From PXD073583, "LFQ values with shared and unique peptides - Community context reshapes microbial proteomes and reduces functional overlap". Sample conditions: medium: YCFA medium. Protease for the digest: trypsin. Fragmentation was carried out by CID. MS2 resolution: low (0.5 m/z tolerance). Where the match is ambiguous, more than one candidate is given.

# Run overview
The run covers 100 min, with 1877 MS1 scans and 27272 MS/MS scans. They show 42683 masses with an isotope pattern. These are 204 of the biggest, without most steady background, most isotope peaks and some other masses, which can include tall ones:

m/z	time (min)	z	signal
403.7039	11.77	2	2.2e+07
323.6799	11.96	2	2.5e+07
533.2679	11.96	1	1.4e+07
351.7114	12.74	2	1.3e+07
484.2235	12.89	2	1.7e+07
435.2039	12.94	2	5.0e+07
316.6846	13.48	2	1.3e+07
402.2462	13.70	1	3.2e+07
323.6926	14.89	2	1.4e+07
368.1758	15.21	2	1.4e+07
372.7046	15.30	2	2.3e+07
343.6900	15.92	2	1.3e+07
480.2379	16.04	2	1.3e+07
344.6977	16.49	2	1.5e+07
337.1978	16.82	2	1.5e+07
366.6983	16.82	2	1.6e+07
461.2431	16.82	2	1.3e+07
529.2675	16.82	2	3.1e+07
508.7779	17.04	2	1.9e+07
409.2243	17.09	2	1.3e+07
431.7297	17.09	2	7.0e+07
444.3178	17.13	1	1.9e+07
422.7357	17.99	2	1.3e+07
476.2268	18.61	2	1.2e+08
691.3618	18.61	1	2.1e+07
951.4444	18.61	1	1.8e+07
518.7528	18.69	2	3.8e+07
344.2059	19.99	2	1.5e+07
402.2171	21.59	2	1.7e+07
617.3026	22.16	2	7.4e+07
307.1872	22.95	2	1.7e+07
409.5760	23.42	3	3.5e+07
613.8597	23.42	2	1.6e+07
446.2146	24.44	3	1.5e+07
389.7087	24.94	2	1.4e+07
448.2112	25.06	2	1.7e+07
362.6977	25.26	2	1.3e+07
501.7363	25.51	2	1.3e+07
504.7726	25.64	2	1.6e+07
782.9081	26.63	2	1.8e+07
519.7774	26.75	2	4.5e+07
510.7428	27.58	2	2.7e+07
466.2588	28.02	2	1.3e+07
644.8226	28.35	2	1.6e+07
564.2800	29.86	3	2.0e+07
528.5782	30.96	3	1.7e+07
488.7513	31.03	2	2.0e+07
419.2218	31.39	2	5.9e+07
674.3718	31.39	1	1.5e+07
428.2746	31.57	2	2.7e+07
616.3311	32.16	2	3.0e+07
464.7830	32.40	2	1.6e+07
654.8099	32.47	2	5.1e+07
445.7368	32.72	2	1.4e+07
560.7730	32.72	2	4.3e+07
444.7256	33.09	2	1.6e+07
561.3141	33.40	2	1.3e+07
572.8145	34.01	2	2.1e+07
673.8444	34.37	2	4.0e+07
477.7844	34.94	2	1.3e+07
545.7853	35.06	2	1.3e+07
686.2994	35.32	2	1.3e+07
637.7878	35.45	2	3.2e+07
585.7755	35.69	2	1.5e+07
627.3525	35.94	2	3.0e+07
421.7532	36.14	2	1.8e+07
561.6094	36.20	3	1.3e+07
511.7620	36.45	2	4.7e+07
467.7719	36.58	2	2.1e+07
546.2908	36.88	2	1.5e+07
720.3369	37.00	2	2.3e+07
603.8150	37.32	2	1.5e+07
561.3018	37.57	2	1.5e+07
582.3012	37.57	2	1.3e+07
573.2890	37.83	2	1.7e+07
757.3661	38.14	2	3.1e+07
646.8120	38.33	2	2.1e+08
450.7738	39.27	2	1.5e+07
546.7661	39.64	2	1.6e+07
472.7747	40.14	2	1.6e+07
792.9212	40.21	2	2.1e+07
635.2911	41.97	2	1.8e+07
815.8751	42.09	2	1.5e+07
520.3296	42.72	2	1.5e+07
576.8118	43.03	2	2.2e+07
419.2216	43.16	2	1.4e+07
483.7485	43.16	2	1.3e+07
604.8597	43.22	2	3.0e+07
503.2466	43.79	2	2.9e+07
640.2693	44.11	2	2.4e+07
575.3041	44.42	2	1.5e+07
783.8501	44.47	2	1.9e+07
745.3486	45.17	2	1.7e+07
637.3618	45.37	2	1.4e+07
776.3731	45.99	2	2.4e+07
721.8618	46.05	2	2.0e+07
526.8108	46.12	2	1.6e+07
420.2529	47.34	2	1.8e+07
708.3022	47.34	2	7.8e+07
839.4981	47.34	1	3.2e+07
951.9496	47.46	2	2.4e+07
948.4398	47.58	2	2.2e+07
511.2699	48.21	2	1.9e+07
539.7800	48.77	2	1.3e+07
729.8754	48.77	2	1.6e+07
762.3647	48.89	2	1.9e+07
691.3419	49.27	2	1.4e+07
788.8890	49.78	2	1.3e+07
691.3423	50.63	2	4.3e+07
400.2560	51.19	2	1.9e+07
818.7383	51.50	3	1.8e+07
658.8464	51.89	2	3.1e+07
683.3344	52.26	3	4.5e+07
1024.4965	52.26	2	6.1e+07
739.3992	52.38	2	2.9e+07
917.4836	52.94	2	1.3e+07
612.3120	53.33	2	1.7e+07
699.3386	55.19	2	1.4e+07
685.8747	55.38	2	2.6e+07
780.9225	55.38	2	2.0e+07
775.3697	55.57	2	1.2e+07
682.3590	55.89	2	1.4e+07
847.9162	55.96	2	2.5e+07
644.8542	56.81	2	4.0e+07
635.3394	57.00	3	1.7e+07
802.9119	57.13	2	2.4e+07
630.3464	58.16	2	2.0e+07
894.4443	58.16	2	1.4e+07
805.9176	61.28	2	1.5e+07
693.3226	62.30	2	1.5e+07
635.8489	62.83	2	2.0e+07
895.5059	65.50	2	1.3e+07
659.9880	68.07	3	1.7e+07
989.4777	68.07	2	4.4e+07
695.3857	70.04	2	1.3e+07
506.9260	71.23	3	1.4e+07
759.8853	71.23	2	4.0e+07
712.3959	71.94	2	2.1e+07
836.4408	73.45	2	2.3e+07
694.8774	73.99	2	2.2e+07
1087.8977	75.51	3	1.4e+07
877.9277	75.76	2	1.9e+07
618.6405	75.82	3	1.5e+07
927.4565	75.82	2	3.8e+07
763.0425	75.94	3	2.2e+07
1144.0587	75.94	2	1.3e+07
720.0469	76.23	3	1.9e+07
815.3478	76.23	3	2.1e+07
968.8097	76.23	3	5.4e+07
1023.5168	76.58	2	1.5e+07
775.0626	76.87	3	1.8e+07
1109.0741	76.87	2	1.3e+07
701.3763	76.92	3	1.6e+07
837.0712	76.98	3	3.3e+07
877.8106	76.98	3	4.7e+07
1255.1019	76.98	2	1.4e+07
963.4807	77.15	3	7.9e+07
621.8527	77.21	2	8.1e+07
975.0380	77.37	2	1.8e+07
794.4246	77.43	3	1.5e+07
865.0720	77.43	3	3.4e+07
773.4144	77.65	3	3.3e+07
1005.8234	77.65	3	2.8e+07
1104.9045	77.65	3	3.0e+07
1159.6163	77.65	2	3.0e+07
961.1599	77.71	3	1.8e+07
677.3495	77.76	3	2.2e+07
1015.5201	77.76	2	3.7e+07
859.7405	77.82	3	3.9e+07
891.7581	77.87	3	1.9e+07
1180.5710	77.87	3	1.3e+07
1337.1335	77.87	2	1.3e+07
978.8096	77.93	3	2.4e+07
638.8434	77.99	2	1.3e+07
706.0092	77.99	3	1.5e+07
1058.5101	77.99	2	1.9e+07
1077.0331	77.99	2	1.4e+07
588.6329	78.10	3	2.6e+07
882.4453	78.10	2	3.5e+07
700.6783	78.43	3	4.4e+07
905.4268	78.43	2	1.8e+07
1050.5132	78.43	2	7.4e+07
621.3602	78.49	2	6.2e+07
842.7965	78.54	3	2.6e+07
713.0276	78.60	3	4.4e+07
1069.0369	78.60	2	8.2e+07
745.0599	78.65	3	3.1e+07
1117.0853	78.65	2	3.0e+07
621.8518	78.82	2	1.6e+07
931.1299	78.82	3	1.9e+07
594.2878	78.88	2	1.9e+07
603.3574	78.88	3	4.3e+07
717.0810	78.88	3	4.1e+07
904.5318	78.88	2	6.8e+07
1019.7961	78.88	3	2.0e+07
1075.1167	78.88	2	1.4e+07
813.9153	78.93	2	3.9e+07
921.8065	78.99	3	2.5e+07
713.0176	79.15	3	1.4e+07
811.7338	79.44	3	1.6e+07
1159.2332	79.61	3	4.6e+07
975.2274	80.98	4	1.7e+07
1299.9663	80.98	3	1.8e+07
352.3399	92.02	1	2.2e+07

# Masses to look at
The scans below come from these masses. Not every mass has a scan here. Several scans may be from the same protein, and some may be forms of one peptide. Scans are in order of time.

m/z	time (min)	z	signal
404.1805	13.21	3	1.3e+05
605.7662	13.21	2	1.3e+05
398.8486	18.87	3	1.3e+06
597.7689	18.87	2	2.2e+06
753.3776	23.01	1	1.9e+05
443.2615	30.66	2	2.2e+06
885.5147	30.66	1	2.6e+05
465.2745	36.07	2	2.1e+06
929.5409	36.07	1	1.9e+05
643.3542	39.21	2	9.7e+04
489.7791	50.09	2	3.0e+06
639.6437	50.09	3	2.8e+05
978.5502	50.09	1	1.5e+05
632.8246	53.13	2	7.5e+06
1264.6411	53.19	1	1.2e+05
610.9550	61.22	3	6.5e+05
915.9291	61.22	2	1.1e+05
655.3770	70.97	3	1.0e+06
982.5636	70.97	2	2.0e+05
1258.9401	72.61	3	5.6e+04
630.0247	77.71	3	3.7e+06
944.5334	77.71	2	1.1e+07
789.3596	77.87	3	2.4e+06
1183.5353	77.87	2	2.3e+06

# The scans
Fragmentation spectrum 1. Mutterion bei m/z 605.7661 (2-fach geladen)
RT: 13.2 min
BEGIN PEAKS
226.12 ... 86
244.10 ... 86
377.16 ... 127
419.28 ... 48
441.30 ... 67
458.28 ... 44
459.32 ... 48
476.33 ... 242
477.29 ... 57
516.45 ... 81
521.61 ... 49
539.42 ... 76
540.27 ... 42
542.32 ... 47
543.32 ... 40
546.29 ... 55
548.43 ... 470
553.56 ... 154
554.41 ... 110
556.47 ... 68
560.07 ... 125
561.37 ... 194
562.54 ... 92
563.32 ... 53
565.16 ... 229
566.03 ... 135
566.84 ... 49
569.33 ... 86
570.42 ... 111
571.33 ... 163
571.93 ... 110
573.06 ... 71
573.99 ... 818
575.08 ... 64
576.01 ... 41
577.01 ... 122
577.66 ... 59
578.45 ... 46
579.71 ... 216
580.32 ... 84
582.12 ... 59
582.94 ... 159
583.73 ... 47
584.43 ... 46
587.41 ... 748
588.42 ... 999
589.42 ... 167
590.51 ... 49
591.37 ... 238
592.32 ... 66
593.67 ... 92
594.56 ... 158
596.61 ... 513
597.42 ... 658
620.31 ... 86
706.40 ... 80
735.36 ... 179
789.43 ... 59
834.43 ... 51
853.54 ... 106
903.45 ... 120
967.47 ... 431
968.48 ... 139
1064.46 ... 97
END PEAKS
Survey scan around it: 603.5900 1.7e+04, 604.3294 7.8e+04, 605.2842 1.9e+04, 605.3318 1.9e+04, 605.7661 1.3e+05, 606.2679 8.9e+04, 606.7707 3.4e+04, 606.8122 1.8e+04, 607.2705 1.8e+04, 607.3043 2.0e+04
Possible identities: {"DKNM[+15.9949]DDVTEK": "confident"}
Peak labels: 226.12 b2-H2O, 244.10 b2, 377.16 y3, 458.28 y4-H2O, 459.32 y4-NH3, 476.33 y4, 548.43 y9^2, 591.37 y5, 596.61 precursor-H2O^2, 620.31 b5, 706.40 y6, 735.36 b6, 834.43 b7, 853.54 y7, 967.47 y8, 968.48 y8 M+1, 1064.46 b9

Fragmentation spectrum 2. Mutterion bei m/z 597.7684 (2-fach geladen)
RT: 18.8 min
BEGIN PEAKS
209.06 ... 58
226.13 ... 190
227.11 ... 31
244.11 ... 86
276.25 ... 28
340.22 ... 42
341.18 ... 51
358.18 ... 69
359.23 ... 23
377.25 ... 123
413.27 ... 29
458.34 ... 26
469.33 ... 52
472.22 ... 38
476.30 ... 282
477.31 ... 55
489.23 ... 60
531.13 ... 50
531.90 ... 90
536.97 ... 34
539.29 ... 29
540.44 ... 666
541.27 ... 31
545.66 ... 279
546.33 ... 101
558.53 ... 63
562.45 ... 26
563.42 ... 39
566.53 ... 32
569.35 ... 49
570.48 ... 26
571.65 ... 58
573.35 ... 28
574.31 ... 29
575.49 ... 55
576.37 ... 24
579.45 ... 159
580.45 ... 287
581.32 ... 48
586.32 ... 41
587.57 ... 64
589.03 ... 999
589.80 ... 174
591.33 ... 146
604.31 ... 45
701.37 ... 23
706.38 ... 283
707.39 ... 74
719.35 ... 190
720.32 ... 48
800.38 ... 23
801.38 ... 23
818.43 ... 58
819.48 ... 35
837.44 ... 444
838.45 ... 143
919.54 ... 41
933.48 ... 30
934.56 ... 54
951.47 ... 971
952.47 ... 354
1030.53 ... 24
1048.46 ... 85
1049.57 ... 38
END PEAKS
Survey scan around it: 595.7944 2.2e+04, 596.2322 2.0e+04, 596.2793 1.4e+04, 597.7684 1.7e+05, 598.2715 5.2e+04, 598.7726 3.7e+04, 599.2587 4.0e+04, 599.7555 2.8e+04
Relative to scan 1, the neutral mass is about 16.00 Da lighter. The peaks in common include that scan's b2, y3, y4, y5 and y6. Shifted by that mass: scan 1's b5 to 604.31, b6 to 719.35, b7 to 818.43, b9 to 1048.46, y7 to 837.44.
Possible identities: {"DKNMDDVTEK": "confident"}
Peak labels: 226.13 b2-H2O, 244.11 b2, 276.25 y2, 340.22 b3-H2O, 341.18 b3-NH3, 358.18 b3, 377.25 y3, 458.34 y4-H2O, 472.22 b4-NH3, 476.30 y4, 477.31 y4 M+1, 489.23 b4, 540.44 y9^2, 573.35 y5-H2O, 574.31 y5-NH3, 586.32 b5-H2O, 589.03 precursor-H2O^2, 591.33 y5, 604.31 b5, 701.37 b6-H2O, 706.38 y6, 707.39 y6 M+1, 719.35 b6, 720.32 b6 M+1, 800.38 b7-H2O, 801.38 b7-NH3, 818.43 b7, 837.44 y7, 838.45 y7 M+1, 919.54 b8, 933.48 y8-H2O, 951.47 y8, 952.47 y8 M+1, 1030.53 b9-H2O, 1048.46 b9, 1049.57 b9 M+1

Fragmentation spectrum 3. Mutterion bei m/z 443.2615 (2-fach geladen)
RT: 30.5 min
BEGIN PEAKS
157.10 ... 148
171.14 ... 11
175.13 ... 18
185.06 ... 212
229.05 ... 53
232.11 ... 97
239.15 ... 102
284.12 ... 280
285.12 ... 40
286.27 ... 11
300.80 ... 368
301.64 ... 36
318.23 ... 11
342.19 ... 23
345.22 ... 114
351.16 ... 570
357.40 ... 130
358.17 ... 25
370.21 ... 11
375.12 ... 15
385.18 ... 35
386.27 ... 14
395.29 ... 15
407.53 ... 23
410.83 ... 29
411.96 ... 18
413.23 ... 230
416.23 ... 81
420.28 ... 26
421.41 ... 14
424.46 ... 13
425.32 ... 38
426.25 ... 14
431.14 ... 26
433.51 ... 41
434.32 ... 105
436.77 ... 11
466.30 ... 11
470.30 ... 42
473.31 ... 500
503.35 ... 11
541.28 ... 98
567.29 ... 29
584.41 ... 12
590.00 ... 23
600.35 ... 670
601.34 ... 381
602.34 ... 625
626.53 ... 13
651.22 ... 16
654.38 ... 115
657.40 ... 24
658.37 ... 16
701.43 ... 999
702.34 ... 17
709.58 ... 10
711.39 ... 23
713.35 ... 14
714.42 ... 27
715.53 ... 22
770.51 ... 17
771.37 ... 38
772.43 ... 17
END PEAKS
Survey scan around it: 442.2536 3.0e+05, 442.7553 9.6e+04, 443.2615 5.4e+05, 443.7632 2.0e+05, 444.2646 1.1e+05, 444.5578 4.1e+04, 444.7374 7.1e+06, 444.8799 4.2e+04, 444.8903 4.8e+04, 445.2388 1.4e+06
Possible identities: {"AIVEGAIGR": "confident"}
Peak labels: 157.10 a2 or y1-H2O, 185.06 b2, 232.11 y2, 284.12 b3, 342.19 y7-H2O^2, 345.22 y3, 351.16 y7^2, 413.23 b4, 416.23 y4, 434.32 precursor-H2O^2, 470.30 b5, 473.31 y5, 541.28 b6, 602.34 y6, 654.38 b7, 701.43 y7, 702.34 y7 M+1, 711.39 b8

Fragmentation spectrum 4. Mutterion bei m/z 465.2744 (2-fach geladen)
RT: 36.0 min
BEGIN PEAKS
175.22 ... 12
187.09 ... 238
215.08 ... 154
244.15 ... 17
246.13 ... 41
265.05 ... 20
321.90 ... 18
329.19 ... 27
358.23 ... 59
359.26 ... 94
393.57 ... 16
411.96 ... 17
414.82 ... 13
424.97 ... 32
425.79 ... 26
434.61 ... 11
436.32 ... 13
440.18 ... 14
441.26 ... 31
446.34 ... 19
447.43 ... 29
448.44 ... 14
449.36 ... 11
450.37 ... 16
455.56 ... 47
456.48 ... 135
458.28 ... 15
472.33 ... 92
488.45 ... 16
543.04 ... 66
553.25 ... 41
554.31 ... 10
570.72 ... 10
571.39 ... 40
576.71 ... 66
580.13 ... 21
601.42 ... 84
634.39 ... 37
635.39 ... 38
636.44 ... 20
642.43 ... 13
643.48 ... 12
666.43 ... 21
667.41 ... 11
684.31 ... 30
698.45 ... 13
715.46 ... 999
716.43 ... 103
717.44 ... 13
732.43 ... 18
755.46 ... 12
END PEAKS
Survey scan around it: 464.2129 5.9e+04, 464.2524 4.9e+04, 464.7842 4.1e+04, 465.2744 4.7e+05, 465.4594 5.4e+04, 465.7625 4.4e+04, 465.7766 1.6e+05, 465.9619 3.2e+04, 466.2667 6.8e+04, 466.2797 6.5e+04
Possible identities: {"TINEIIAR": "confident"}
Peak labels: 187.09 a2, 215.08 b2, 246.13 y2, 329.19 b3, 358.23 y6^2, 359.26 y3, 441.26 b4-NH3, 456.48 precursor-H2O^2, 472.33 y4, 553.25 b5-H2O, 571.39 b5, 601.42 y5, 666.43 b6-H2O, 684.31 b6, 715.46 y6, 716.43 y6 M+1

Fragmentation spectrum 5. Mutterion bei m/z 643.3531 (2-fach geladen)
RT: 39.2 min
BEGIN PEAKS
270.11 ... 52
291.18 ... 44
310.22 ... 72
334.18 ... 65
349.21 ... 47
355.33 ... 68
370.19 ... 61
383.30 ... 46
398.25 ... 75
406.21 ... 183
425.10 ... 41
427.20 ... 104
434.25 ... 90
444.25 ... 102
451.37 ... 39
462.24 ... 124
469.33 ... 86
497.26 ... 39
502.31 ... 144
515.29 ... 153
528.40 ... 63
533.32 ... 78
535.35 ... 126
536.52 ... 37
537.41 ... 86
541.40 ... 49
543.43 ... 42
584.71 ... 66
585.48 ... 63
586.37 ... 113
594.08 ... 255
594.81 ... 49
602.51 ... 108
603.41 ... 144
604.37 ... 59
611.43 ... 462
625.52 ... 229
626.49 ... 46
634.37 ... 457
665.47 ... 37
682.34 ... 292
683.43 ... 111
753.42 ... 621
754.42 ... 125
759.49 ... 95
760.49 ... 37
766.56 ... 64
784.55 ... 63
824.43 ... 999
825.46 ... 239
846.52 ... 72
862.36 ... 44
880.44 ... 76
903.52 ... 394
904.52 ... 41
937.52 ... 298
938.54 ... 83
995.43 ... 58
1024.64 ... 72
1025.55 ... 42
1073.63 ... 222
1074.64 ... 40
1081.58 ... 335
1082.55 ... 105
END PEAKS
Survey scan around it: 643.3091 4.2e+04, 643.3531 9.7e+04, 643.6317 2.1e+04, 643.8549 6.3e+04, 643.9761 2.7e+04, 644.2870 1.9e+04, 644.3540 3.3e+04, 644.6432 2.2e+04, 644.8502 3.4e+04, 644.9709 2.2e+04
Possible identities: {"VIGIGSGVTPEEK": "confident"}
Peak labels: 270.11 b3, 355.33 a4, 383.30 b4, 502.31 y4, 537.41 y11^2, 586.37 y5-NH3, 594.08 y12^2, 603.41 y5, 604.37 y5 M+1, 634.37 precursor-H2O^2, 665.47 b8-H2O, 759.49 y7, 760.49 y7 M+1, 766.56 b9-H2O, 784.55 b9, 846.52 y8, 903.52 y9, 904.52 y9 M+1, 1073.63 y11, 1074.64 y11 M+1

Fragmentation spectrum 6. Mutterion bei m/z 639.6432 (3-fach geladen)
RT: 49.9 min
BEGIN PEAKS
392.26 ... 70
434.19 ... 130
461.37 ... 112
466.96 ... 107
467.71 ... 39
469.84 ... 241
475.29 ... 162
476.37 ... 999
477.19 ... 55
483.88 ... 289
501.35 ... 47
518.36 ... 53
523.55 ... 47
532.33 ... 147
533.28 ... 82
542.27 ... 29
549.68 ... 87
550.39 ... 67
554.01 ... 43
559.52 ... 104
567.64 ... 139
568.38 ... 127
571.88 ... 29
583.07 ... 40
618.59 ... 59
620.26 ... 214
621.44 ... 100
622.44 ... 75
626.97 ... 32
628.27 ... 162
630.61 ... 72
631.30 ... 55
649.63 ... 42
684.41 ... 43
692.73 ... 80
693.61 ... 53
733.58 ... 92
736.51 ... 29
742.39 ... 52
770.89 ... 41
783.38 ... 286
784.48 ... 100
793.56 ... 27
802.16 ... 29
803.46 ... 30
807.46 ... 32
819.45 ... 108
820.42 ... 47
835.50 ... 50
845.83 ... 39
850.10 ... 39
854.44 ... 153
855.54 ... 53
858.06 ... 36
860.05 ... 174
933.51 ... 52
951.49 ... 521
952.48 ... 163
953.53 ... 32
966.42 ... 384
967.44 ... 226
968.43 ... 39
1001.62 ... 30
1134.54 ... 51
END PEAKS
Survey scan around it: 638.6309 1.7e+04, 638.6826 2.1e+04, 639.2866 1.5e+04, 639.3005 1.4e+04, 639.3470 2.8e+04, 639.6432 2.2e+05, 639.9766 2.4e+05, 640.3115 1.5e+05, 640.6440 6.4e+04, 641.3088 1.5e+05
Possible identities: {"YIHQYNFPAYSVGETK": "confident"}
Peak labels: 434.19 y4, 476.37 y9^2, 483.88 b7^2, 532.33 b8^2, 533.28 y5, 542.27 b4, 549.68 y10^2, 567.64 b9^2, 620.26 y6, 621.44 y6 M+1, 692.73 b11^2, 733.58 b12-H2O^2, 742.39 b12^2, 770.89 b13^2, 783.38 y7, 784.48 y7 M+1, 819.45 b6, 820.42 b6 M+1, 835.50 b14^2, 854.44 y8, 855.54 y8 M+1, 951.49 y9, 952.48 y9 M+1, 966.42 b7, 967.44 b7 M+1, 1134.54 b9

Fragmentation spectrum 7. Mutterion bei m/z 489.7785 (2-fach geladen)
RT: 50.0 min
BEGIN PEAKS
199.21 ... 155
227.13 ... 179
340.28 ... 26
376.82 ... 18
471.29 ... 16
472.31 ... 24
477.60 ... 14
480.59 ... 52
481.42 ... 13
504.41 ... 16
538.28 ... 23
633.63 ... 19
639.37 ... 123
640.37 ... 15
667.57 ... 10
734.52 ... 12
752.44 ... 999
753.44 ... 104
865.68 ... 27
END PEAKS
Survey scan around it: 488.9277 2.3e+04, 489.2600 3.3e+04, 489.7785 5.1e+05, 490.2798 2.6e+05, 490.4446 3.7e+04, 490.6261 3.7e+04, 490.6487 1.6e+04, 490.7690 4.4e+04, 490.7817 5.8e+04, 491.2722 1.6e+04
Possible identities: {"IIITDFEK": "confident"}
Peak labels: 199.21 a2, 227.13 b2, 340.28 b3, 639.37 y5, 640.37 y5 M+1, 752.44 y6, 753.44 y6 M+1, 865.68 y7

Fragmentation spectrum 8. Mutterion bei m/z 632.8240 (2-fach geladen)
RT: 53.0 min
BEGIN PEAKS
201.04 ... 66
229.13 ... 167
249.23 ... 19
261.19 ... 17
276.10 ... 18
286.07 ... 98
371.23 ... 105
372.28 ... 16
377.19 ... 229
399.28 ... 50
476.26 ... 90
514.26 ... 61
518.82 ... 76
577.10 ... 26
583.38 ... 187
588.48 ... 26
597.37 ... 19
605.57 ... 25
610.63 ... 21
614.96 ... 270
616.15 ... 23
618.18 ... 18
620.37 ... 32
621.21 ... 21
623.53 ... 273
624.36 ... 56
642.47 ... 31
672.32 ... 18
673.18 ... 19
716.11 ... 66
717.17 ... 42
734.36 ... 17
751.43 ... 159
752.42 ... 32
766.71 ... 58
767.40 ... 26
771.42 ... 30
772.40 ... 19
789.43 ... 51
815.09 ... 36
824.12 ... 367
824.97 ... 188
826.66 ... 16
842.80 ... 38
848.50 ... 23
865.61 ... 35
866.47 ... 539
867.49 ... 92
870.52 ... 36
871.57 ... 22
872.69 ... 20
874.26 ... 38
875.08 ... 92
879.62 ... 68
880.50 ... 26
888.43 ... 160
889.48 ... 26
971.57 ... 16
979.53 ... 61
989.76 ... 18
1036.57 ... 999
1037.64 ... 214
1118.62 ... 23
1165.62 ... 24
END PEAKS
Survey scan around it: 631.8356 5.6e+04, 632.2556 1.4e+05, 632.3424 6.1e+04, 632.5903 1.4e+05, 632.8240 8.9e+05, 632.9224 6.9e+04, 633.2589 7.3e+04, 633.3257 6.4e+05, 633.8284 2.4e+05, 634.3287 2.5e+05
Possible identities: {"VEGLDQFVTEK": "confident"}
Peak labels: 201.04 a2, 229.13 b2, 286.07 b3, 371.23 a4, 377.19 y3, 399.28 b4, 476.26 y4, 514.26 b5, 518.82 y9^2, 583.38 y10^2, 642.47 b6, 751.43 y6, 752.42 y6 M+1, 771.42 b7-H2O, 789.43 b7, 848.50 y7-H2O, 866.47 y7, 867.49 y7 M+1, 870.52 b8-H2O, 888.43 b8, 889.48 b8 M+1, 979.53 y8, 1036.57 y9, 1037.64 y9 M+1, 1118.62 b10, 1165.62 y10

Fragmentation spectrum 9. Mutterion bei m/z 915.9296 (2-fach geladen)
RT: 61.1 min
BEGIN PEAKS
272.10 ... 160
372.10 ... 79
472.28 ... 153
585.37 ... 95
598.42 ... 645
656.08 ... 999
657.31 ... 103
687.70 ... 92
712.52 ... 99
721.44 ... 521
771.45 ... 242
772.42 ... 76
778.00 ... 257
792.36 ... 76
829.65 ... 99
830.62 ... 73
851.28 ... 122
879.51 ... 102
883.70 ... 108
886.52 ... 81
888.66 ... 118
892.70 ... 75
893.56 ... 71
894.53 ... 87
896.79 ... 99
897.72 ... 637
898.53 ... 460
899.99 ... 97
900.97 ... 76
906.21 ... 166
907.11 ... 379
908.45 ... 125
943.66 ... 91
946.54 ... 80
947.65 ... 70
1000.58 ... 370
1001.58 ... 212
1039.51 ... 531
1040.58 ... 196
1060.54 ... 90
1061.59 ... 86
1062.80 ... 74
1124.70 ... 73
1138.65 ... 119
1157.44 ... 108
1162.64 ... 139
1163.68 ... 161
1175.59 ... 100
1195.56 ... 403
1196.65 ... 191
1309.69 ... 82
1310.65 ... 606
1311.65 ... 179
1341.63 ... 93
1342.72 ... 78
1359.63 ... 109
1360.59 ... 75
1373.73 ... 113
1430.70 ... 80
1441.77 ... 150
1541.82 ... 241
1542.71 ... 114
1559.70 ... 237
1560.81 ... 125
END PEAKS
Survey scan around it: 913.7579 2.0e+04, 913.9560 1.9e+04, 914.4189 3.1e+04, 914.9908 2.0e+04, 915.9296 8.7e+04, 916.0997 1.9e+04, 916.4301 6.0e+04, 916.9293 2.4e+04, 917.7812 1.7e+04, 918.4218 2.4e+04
Possible identities: {"EFIMN[+0.9840]GVMHDAIAEPR": "confident"}
Peak labels: 272.10 y2, 372.10 b3-H2O, 472.28 y4, 585.37 y5, 598.42 y11^2, 656.08 y12^2, 712.52 y13-H2O^2, 721.44 y13^2, 771.45 y7, 772.42 y7 M+1, 778.00 y14^2, 792.36 b7, 907.11 precursor-H2O^2, 908.45 y8, 1039.51 y9, 1040.58 y9 M+1, 1060.54 b9, 1138.65 y10, 1157.44 b10-H2O, 1175.59 b10, 1195.56 y11, 1196.65 y11 M+1, 1310.65 y12, 1311.65 y12 M+1, 1341.63 b12-H2O, 1359.63 b12, 1360.59 b12 M+1, 1430.70 b13, 1441.77 y13, 1559.70 b14, 1560.81 b14 M+1

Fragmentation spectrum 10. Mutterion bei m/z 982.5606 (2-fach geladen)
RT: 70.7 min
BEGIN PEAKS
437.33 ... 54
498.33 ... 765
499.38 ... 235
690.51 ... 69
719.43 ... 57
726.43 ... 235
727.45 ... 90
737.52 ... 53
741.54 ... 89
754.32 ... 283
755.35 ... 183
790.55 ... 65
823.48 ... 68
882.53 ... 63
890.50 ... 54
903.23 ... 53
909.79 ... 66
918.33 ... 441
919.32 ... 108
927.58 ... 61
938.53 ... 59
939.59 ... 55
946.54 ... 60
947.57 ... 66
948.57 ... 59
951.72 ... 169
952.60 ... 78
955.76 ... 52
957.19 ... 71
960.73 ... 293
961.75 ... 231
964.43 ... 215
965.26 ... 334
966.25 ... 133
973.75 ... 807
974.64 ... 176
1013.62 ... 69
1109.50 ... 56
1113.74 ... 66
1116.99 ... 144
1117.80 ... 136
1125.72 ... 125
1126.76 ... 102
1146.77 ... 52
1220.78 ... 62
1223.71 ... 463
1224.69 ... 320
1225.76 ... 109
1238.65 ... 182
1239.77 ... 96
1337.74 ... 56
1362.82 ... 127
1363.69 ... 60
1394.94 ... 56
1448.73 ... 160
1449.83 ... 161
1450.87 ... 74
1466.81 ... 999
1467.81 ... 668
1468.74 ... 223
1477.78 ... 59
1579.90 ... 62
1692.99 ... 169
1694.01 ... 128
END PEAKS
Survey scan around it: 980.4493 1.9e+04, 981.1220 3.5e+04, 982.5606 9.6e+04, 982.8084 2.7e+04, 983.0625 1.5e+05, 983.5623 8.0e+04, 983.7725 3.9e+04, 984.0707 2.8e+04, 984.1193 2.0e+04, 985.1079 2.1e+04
Possible identities: {"EITQIRPLSAEIDLIPR": "confident"}
Peak labels: 498.33 y4, 499.38 y4 M+1, 690.51 y12^2, 726.43 y6, 727.45 y6 M+1, 741.54 b6, 790.55 b14^2, 918.33 y16^2, 951.72 b8, 952.60 b8 M+1, 973.75 precursor-H2O^2, 1013.62 y9, 1220.78 b11-H2O, 1223.71 y11, 1224.69 y11 M+1, 1238.65 b11, 1239.77 b11 M+1, 1362.82 y12-NH3, 1363.69 y12-NH3 M+1, 1448.73 b13-H2O, 1449.83 b13-NH3, 1450.87 b13-NH3 M+1, 1466.81 b13, 1467.81 b13 M+1, 1579.90 b14, 1692.99 b15, 1694.01 b15 M+1

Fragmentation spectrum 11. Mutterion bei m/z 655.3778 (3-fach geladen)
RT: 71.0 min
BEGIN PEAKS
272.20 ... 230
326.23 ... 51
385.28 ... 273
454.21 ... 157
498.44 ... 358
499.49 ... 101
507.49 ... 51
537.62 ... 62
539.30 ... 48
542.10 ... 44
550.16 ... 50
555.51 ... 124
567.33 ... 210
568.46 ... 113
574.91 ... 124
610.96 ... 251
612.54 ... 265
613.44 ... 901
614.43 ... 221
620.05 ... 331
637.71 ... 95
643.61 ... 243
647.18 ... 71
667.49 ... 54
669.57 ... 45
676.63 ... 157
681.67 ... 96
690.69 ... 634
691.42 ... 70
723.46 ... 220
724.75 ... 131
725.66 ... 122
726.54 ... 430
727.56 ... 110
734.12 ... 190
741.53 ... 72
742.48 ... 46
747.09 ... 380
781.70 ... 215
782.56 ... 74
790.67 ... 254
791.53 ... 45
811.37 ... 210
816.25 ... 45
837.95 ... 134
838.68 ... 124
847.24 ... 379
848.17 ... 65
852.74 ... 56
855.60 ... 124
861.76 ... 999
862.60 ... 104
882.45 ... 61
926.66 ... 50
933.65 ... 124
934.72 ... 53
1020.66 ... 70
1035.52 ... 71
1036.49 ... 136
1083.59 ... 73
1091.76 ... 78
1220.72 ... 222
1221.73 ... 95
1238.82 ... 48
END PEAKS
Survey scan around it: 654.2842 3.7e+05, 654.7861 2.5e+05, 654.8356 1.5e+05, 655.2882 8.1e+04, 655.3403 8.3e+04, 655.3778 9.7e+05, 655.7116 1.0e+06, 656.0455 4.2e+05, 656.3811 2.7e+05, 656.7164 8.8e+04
The same neutral mass as scan 10, in a different charge state and at about the same time. Recurring here: that scan's b6, b11, b14^2, y4, y6 and y12^2.
Possible identities: {"EITQIRPLSAEIDLIPR": "confident"}
Peak labels: 272.20 y2, 326.23 b3-H2O, 385.28 y3, 454.21 b4-H2O, 498.44 y4, 499.49 y4 M+1, 507.49 y9^2, 555.51 b10^2, 567.33 b5-H2O, 574.91 y15^3, 610.96 b11-H2O^2, 612.54 y11^2, 613.44 y5, 614.43 y5 M+1, 620.05 b11^2, 667.49 b12-H2O^2, 676.63 b12^2, 681.67 y12-H2O^2, 690.69 y12^2, 723.46 b6-H2O, 726.54 y6, 727.56 y6 M+1, 734.12 b13^2, 741.53 b6, 747.09 y13^2, 781.70 b14-H2O^2, 790.67 b14^2, 811.37 y14^2, 847.24 b15^2, 852.74 y15-H2O^2, 855.60 y7, 861.76 y15^2, 926.66 y8, 933.65 b8-H2O, 934.72 b8-H2O M+1, 1020.66 b9-H2O, 1091.76 b10-H2O, 1220.72 b11-H2O, 1221.73 b11-H2O M+1, 1238.82 b11

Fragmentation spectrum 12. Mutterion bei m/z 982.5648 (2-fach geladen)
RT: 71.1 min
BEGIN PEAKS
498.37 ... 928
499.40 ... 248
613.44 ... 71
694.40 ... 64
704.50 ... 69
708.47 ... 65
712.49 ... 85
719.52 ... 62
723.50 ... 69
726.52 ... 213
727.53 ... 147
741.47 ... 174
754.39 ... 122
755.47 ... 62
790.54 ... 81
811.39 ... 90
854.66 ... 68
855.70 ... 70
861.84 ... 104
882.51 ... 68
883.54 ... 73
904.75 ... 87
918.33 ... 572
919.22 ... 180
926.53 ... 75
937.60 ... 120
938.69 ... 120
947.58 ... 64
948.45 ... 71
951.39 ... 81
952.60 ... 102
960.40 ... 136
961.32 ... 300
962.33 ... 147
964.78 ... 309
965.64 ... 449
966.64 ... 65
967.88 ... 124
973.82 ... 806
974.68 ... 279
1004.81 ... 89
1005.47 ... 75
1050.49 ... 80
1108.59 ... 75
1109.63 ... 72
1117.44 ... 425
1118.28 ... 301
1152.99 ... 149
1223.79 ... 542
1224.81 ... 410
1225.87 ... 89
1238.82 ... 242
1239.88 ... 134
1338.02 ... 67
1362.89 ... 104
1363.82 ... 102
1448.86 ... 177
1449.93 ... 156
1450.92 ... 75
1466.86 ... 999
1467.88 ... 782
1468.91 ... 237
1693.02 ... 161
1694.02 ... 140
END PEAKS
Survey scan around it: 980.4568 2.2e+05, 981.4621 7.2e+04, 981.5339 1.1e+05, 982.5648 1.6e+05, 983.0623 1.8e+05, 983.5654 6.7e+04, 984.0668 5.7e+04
Same neutral mass as scan 11, in a different charge state and at about the same time. Recurring here: scan 11's b11, b14^2, y4, y5, y6, y7, y8 and y15^2.
Possible identities: {"EITQIRPLSAEIDLIPR": "confident"}
Peak labels: 498.37 y4, 499.40 y4 M+1, 613.44 y5, 708.47 y6-H2O, 723.50 b6-H2O, 726.52 y6, 741.47 b6, 790.54 b14^2, 855.70 y7, 861.84 y15^2, 918.33 y16^2, 926.53 y8, 973.82 precursor-H2O^2, 1108.59 y10-H2O, 1223.79 y11, 1224.81 y11 M+1, 1238.82 b11, 1239.88 b11 M+1, 1362.89 y12-NH3, 1363.82 y12-NH3 M+1, 1448.86 b13-H2O, 1449.93 b13-H2O M+1, 1466.86 b13, 1467.88 b13 M+1, 1693.02 b15, 1694.02 b15 M+1

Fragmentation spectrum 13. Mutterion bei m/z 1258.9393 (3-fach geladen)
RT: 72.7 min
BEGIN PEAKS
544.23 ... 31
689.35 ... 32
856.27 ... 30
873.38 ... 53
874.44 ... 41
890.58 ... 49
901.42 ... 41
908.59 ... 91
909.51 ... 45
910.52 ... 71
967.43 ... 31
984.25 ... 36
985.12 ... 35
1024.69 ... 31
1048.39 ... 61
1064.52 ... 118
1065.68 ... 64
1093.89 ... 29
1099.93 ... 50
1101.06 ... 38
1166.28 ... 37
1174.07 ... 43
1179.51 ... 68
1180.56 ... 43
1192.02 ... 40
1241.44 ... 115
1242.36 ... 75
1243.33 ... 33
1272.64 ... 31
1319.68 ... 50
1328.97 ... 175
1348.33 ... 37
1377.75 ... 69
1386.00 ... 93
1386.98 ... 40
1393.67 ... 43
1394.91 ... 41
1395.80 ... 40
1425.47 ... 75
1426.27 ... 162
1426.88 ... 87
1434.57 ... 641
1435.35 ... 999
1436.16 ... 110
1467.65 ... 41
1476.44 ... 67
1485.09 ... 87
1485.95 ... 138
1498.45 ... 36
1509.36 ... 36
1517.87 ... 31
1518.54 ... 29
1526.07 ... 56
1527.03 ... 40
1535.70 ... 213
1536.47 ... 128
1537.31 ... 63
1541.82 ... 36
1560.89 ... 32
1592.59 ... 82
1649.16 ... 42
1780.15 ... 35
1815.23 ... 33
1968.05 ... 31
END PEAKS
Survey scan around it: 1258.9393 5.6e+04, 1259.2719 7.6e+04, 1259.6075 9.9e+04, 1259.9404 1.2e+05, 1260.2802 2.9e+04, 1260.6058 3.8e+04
Possible identities: not identified

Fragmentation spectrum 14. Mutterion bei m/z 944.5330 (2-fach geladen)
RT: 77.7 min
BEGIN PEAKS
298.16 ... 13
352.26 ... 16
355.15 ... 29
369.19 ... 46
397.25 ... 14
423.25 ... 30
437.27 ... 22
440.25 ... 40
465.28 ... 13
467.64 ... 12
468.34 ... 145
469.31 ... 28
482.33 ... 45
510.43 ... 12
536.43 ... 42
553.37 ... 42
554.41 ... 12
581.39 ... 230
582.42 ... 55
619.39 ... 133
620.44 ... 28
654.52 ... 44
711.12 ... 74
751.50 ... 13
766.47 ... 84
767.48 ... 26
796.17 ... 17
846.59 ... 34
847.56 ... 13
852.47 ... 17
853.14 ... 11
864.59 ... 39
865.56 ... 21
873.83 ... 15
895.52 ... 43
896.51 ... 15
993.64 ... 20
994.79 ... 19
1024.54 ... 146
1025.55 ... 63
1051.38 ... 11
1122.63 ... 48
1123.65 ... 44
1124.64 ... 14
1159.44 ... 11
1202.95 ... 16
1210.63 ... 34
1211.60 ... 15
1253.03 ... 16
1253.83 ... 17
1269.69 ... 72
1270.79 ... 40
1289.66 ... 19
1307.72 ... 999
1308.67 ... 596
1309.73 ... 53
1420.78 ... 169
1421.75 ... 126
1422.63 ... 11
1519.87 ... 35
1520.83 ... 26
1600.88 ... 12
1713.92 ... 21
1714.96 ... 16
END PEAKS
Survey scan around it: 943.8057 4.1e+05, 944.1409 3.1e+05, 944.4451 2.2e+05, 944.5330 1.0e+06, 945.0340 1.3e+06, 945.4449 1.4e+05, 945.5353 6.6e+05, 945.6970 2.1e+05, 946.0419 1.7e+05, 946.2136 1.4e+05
Possible identities: {"ALLAVLPSVEEFPYAIR": "confident"}
Peak labels: 369.19 b4, 440.25 a5, 468.34 b5, 469.31 b5 M+1, 581.39 b6, 582.42 b6 M+1, 619.39 y5, 620.44 y5 M+1, 654.52 y11^2, 711.12 y12^2, 766.47 y6, 767.48 y6 M+1, 846.59 b9-H2O, 847.56 b9-H2O M+1, 864.59 b9, 865.56 b9 M+1, 895.52 y7, 896.51 y7 M+1, 993.64 b10, 1024.54 y8, 1025.55 y8 M+1, 1122.63 b11, 1210.63 y10, 1211.60 y10 M+1, 1269.69 b12, 1270.79 b12 M+1, 1307.72 y11, 1308.67 y11 M+1, 1420.78 y12, 1421.75 y12 M+1, 1519.87 y13, 1520.83 y13 M+1, 1600.88 b15, 1713.92 b16, 1714.96 b16 M+1

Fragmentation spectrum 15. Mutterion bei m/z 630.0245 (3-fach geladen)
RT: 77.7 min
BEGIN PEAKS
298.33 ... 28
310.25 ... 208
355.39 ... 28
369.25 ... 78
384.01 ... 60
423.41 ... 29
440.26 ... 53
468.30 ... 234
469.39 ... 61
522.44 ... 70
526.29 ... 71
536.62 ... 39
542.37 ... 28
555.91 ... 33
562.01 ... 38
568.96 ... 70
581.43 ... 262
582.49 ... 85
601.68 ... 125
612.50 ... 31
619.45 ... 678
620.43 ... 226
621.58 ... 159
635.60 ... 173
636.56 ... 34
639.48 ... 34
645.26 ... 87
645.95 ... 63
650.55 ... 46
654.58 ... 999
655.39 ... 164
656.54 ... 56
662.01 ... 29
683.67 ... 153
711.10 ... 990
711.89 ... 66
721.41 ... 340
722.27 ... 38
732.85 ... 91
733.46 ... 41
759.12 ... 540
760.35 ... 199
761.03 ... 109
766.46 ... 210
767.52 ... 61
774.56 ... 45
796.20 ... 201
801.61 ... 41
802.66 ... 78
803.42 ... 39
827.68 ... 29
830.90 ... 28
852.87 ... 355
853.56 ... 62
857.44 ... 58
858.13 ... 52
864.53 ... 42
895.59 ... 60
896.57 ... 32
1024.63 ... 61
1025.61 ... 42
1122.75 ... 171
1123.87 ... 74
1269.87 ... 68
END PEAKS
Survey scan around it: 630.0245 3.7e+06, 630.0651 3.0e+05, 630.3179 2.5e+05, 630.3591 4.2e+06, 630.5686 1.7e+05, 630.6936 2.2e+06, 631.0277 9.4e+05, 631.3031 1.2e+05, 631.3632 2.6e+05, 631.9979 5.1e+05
The same neutral mass as scan 14, at another charge and at about the same time. The peaks in common include that scan's b11, b12, y5, y6, y7, y8, y11^2 and y12^2.
Possible identities: {"ALLAVLPSVEEFPYAIR": "confident"}
Peak labels: 298.33 b3, 310.25 y5^2, 369.25 b4, 468.30 b5, 469.39 b5 M+1, 522.44 y4, 562.01 b11^2, 581.43 b6, 582.49 b6 M+1, 619.45 y5, 620.43 y5 M+1, 635.60 b12^2, 645.26 y11-H2O^2, 654.58 y11^2, 683.67 b13^2, 711.10 y12^2, 766.46 y6, 767.52 y6 M+1, 796.20 y14^2, 852.87 y15^2, 864.53 b9, 895.59 y7, 896.57 y7 M+1, 1024.63 y8, 1025.61 y8 M+1, 1122.75 b11, 1123.87 b11 M+1, 1269.87 b12

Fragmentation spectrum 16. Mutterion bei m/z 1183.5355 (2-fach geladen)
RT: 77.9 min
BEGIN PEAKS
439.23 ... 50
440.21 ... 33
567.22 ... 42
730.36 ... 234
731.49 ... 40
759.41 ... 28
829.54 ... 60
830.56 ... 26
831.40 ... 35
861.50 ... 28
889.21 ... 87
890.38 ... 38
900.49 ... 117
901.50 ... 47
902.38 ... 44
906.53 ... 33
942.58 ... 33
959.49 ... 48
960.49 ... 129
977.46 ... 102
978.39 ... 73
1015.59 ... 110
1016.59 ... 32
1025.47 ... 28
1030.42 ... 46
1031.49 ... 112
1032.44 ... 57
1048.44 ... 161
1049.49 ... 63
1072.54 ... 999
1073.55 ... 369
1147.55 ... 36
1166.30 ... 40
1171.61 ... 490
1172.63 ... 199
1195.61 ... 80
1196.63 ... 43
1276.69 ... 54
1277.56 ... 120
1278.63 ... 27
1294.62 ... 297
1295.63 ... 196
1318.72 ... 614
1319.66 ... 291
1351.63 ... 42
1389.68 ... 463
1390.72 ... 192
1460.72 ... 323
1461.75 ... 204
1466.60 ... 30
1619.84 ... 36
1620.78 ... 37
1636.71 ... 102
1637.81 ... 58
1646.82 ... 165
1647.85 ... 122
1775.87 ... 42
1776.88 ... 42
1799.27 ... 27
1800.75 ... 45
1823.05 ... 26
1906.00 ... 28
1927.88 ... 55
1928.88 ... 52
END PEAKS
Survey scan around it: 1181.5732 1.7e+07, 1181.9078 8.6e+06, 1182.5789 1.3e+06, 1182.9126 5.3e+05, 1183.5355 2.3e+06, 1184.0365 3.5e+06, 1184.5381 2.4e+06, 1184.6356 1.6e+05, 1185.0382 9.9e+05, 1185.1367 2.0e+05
Possible identities: {"FAENEEWAAFVGDAVYQYEK": "confident"}
Peak labels: 439.23 y3, 567.22 y4, 730.36 y5, 731.49 y5 M+1, 829.54 y6, 830.56 y6 M+1, 900.49 y7, 901.50 y7 M+1, 906.53 b7, 959.49 b8-H2O, 960.49 b8-NH3, 977.46 b8, 978.39 b8 M+1, 1015.59 y8, 1016.59 y8 M+1, 1030.42 b9-H2O, 1031.49 b9-NH3, 1032.44 b9-NH3 M+1, 1048.44 b9, 1049.49 b9 M+1, 1072.54 y9, 1073.55 y9 M+1, 1171.61 y10, 1172.63 y10 M+1, 1195.61 b10, 1196.63 b10 M+1, 1276.69 b11-H2O, 1277.56 b11-NH3, 1278.63 b11-NH3 M+1, 1294.62 b11, 1295.63 b11 M+1, 1318.72 y11, 1319.66 y11 M+1, 1351.63 b12, 1389.68 y12, 1390.72 y12 M+1, 1460.72 y13, 1461.75 y13 M+1, 1466.60 b13, 1619.84 b15-NH3, 1620.78 b15-NH3 M+1, 1636.71 b15, 1637.81 b15 M+1, 1646.82 y14, 1647.85 y14 M+1, 1775.87 y15, 1776.88 y15 M+1, 1927.88 b17, 1928.88 b17 M+1

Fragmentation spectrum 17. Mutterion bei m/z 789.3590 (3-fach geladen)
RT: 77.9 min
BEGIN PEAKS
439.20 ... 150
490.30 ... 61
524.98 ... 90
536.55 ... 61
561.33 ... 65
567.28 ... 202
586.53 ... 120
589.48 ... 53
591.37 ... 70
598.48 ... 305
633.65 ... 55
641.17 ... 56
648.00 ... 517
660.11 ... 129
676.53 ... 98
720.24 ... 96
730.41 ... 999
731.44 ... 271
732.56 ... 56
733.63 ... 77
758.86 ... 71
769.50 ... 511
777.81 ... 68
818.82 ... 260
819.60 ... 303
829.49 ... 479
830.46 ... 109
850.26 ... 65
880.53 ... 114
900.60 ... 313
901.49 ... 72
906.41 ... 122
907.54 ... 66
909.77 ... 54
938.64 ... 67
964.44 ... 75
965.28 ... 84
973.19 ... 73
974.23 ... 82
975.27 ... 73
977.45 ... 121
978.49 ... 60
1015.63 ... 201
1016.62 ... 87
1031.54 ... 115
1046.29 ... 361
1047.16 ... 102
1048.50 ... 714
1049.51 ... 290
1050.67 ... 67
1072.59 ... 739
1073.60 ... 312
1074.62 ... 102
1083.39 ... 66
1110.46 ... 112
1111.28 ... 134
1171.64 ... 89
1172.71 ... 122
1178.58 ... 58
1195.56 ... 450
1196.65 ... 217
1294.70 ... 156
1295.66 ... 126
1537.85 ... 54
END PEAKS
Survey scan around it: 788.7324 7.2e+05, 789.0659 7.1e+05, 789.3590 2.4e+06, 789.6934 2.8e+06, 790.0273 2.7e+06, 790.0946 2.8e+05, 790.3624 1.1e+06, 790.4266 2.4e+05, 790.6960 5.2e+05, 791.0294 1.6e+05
The same neutral mass as scan 16, at another charge and at about the same time. Shared peaks include scan 16's b11, y3, y4, y5, y6, y8, y9 and y10.
Possible identities: {"FAENEEWAAFVGDAVYQYEK": "confident"}
Peak labels: 439.20 y3, 524.98 b9^2, 567.28 y4, 586.53 y10^2, 589.48 b10-H2O^2, 591.37 b5, 598.48 b10^2, 648.00 b11^2, 660.11 y11^2, 676.53 b12^2, 720.24 b6, 730.41 y5, 731.44 y5 M+1, 769.50 b14^2, 818.82 b15^2, 829.49 y6, 830.46 y6 M+1, 900.60 y7 or b16^2, 906.41 b7, 907.54 b7 M+1, 964.44 b17^2, 977.45 b8, 978.49 b8 M+1, 1015.63 y8, 1016.62 y8 M+1, 1031.54 b9-NH3, 1046.29 b18^2, 1048.50 b9, 1049.51 b9 M+1, 1072.59 y9, 1073.60 y9 M+1, 1110.46 b19^2 or y19^2, 1171.64 y10, 1178.58 b10-NH3, 1195.56 b10, 1196.65 b10 M+1, 1294.70 b11, 1295.66 b11 M+1, 1537.85 b14

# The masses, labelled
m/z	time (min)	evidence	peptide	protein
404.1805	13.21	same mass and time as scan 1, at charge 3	DKNM[+15.9949]DDVTEK	pnp
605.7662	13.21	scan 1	DKNM[+15.9949]DDVTEK	pnp
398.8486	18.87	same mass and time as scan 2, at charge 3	DKNMDDVTEK	pnp
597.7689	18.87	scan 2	DKNMDDVTEK	pnp
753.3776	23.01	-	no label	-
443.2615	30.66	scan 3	AIVEGAIGR	pnp
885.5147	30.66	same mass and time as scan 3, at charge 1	AIVEGAIGR	pnp
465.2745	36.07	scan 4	TINEIIAR	pnp
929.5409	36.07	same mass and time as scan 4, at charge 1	TINEIIAR	pnp
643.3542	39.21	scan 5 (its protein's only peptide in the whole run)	VIGIGSGVTPEEK	Multiple sugar transport system substrate-binding protein (A0A1M5V347) (rests on one peptide)
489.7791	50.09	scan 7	IIITDFEK	pnp
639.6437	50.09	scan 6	YIHQYNFPAYSVGETK	pnp
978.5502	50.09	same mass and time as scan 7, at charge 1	IIITDFEK	pnp
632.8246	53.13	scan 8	VEGLDQFVTEK	pnp
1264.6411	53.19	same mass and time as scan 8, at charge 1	VEGLDQFVTEK	pnp
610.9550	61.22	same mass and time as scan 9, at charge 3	EFIMN[+0.9840]GVMHDAIAEPR	pnp
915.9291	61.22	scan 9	EFIMN[+0.9840]GVMHDAIAEPR	pnp
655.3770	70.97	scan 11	EITQIRPLSAEIDLIPR	pnp
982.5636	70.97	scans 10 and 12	EITQIRPLSAEIDLIPR	pnp
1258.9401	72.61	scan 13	no label	-
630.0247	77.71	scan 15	ALLAVLPSVEEFPYAIR	pnp
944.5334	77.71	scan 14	ALLAVLPSVEEFPYAIR	pnp
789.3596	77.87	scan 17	FAENEEWAAFVGDAVYQYEK	pnp
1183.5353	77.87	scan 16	FAENEEWAAFVGDAVYQYEK	pnp

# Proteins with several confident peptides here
- Scans 1, 2, 3, 4, 6, 7, 8, 9, 10, 11, 12, 14, 15, 16 and 17: 10 peptides of Polyribonucleotide nucleotidyltransferase (pnp, A0A1M6CEG3, Butyrivibrio fibrisolvens). These scans cover residues 266-275, 282-301, 319-335, 364-374, 376-391, 410-426, 519-527, 533-548, 578-585 and 617-624 of its 698 residues.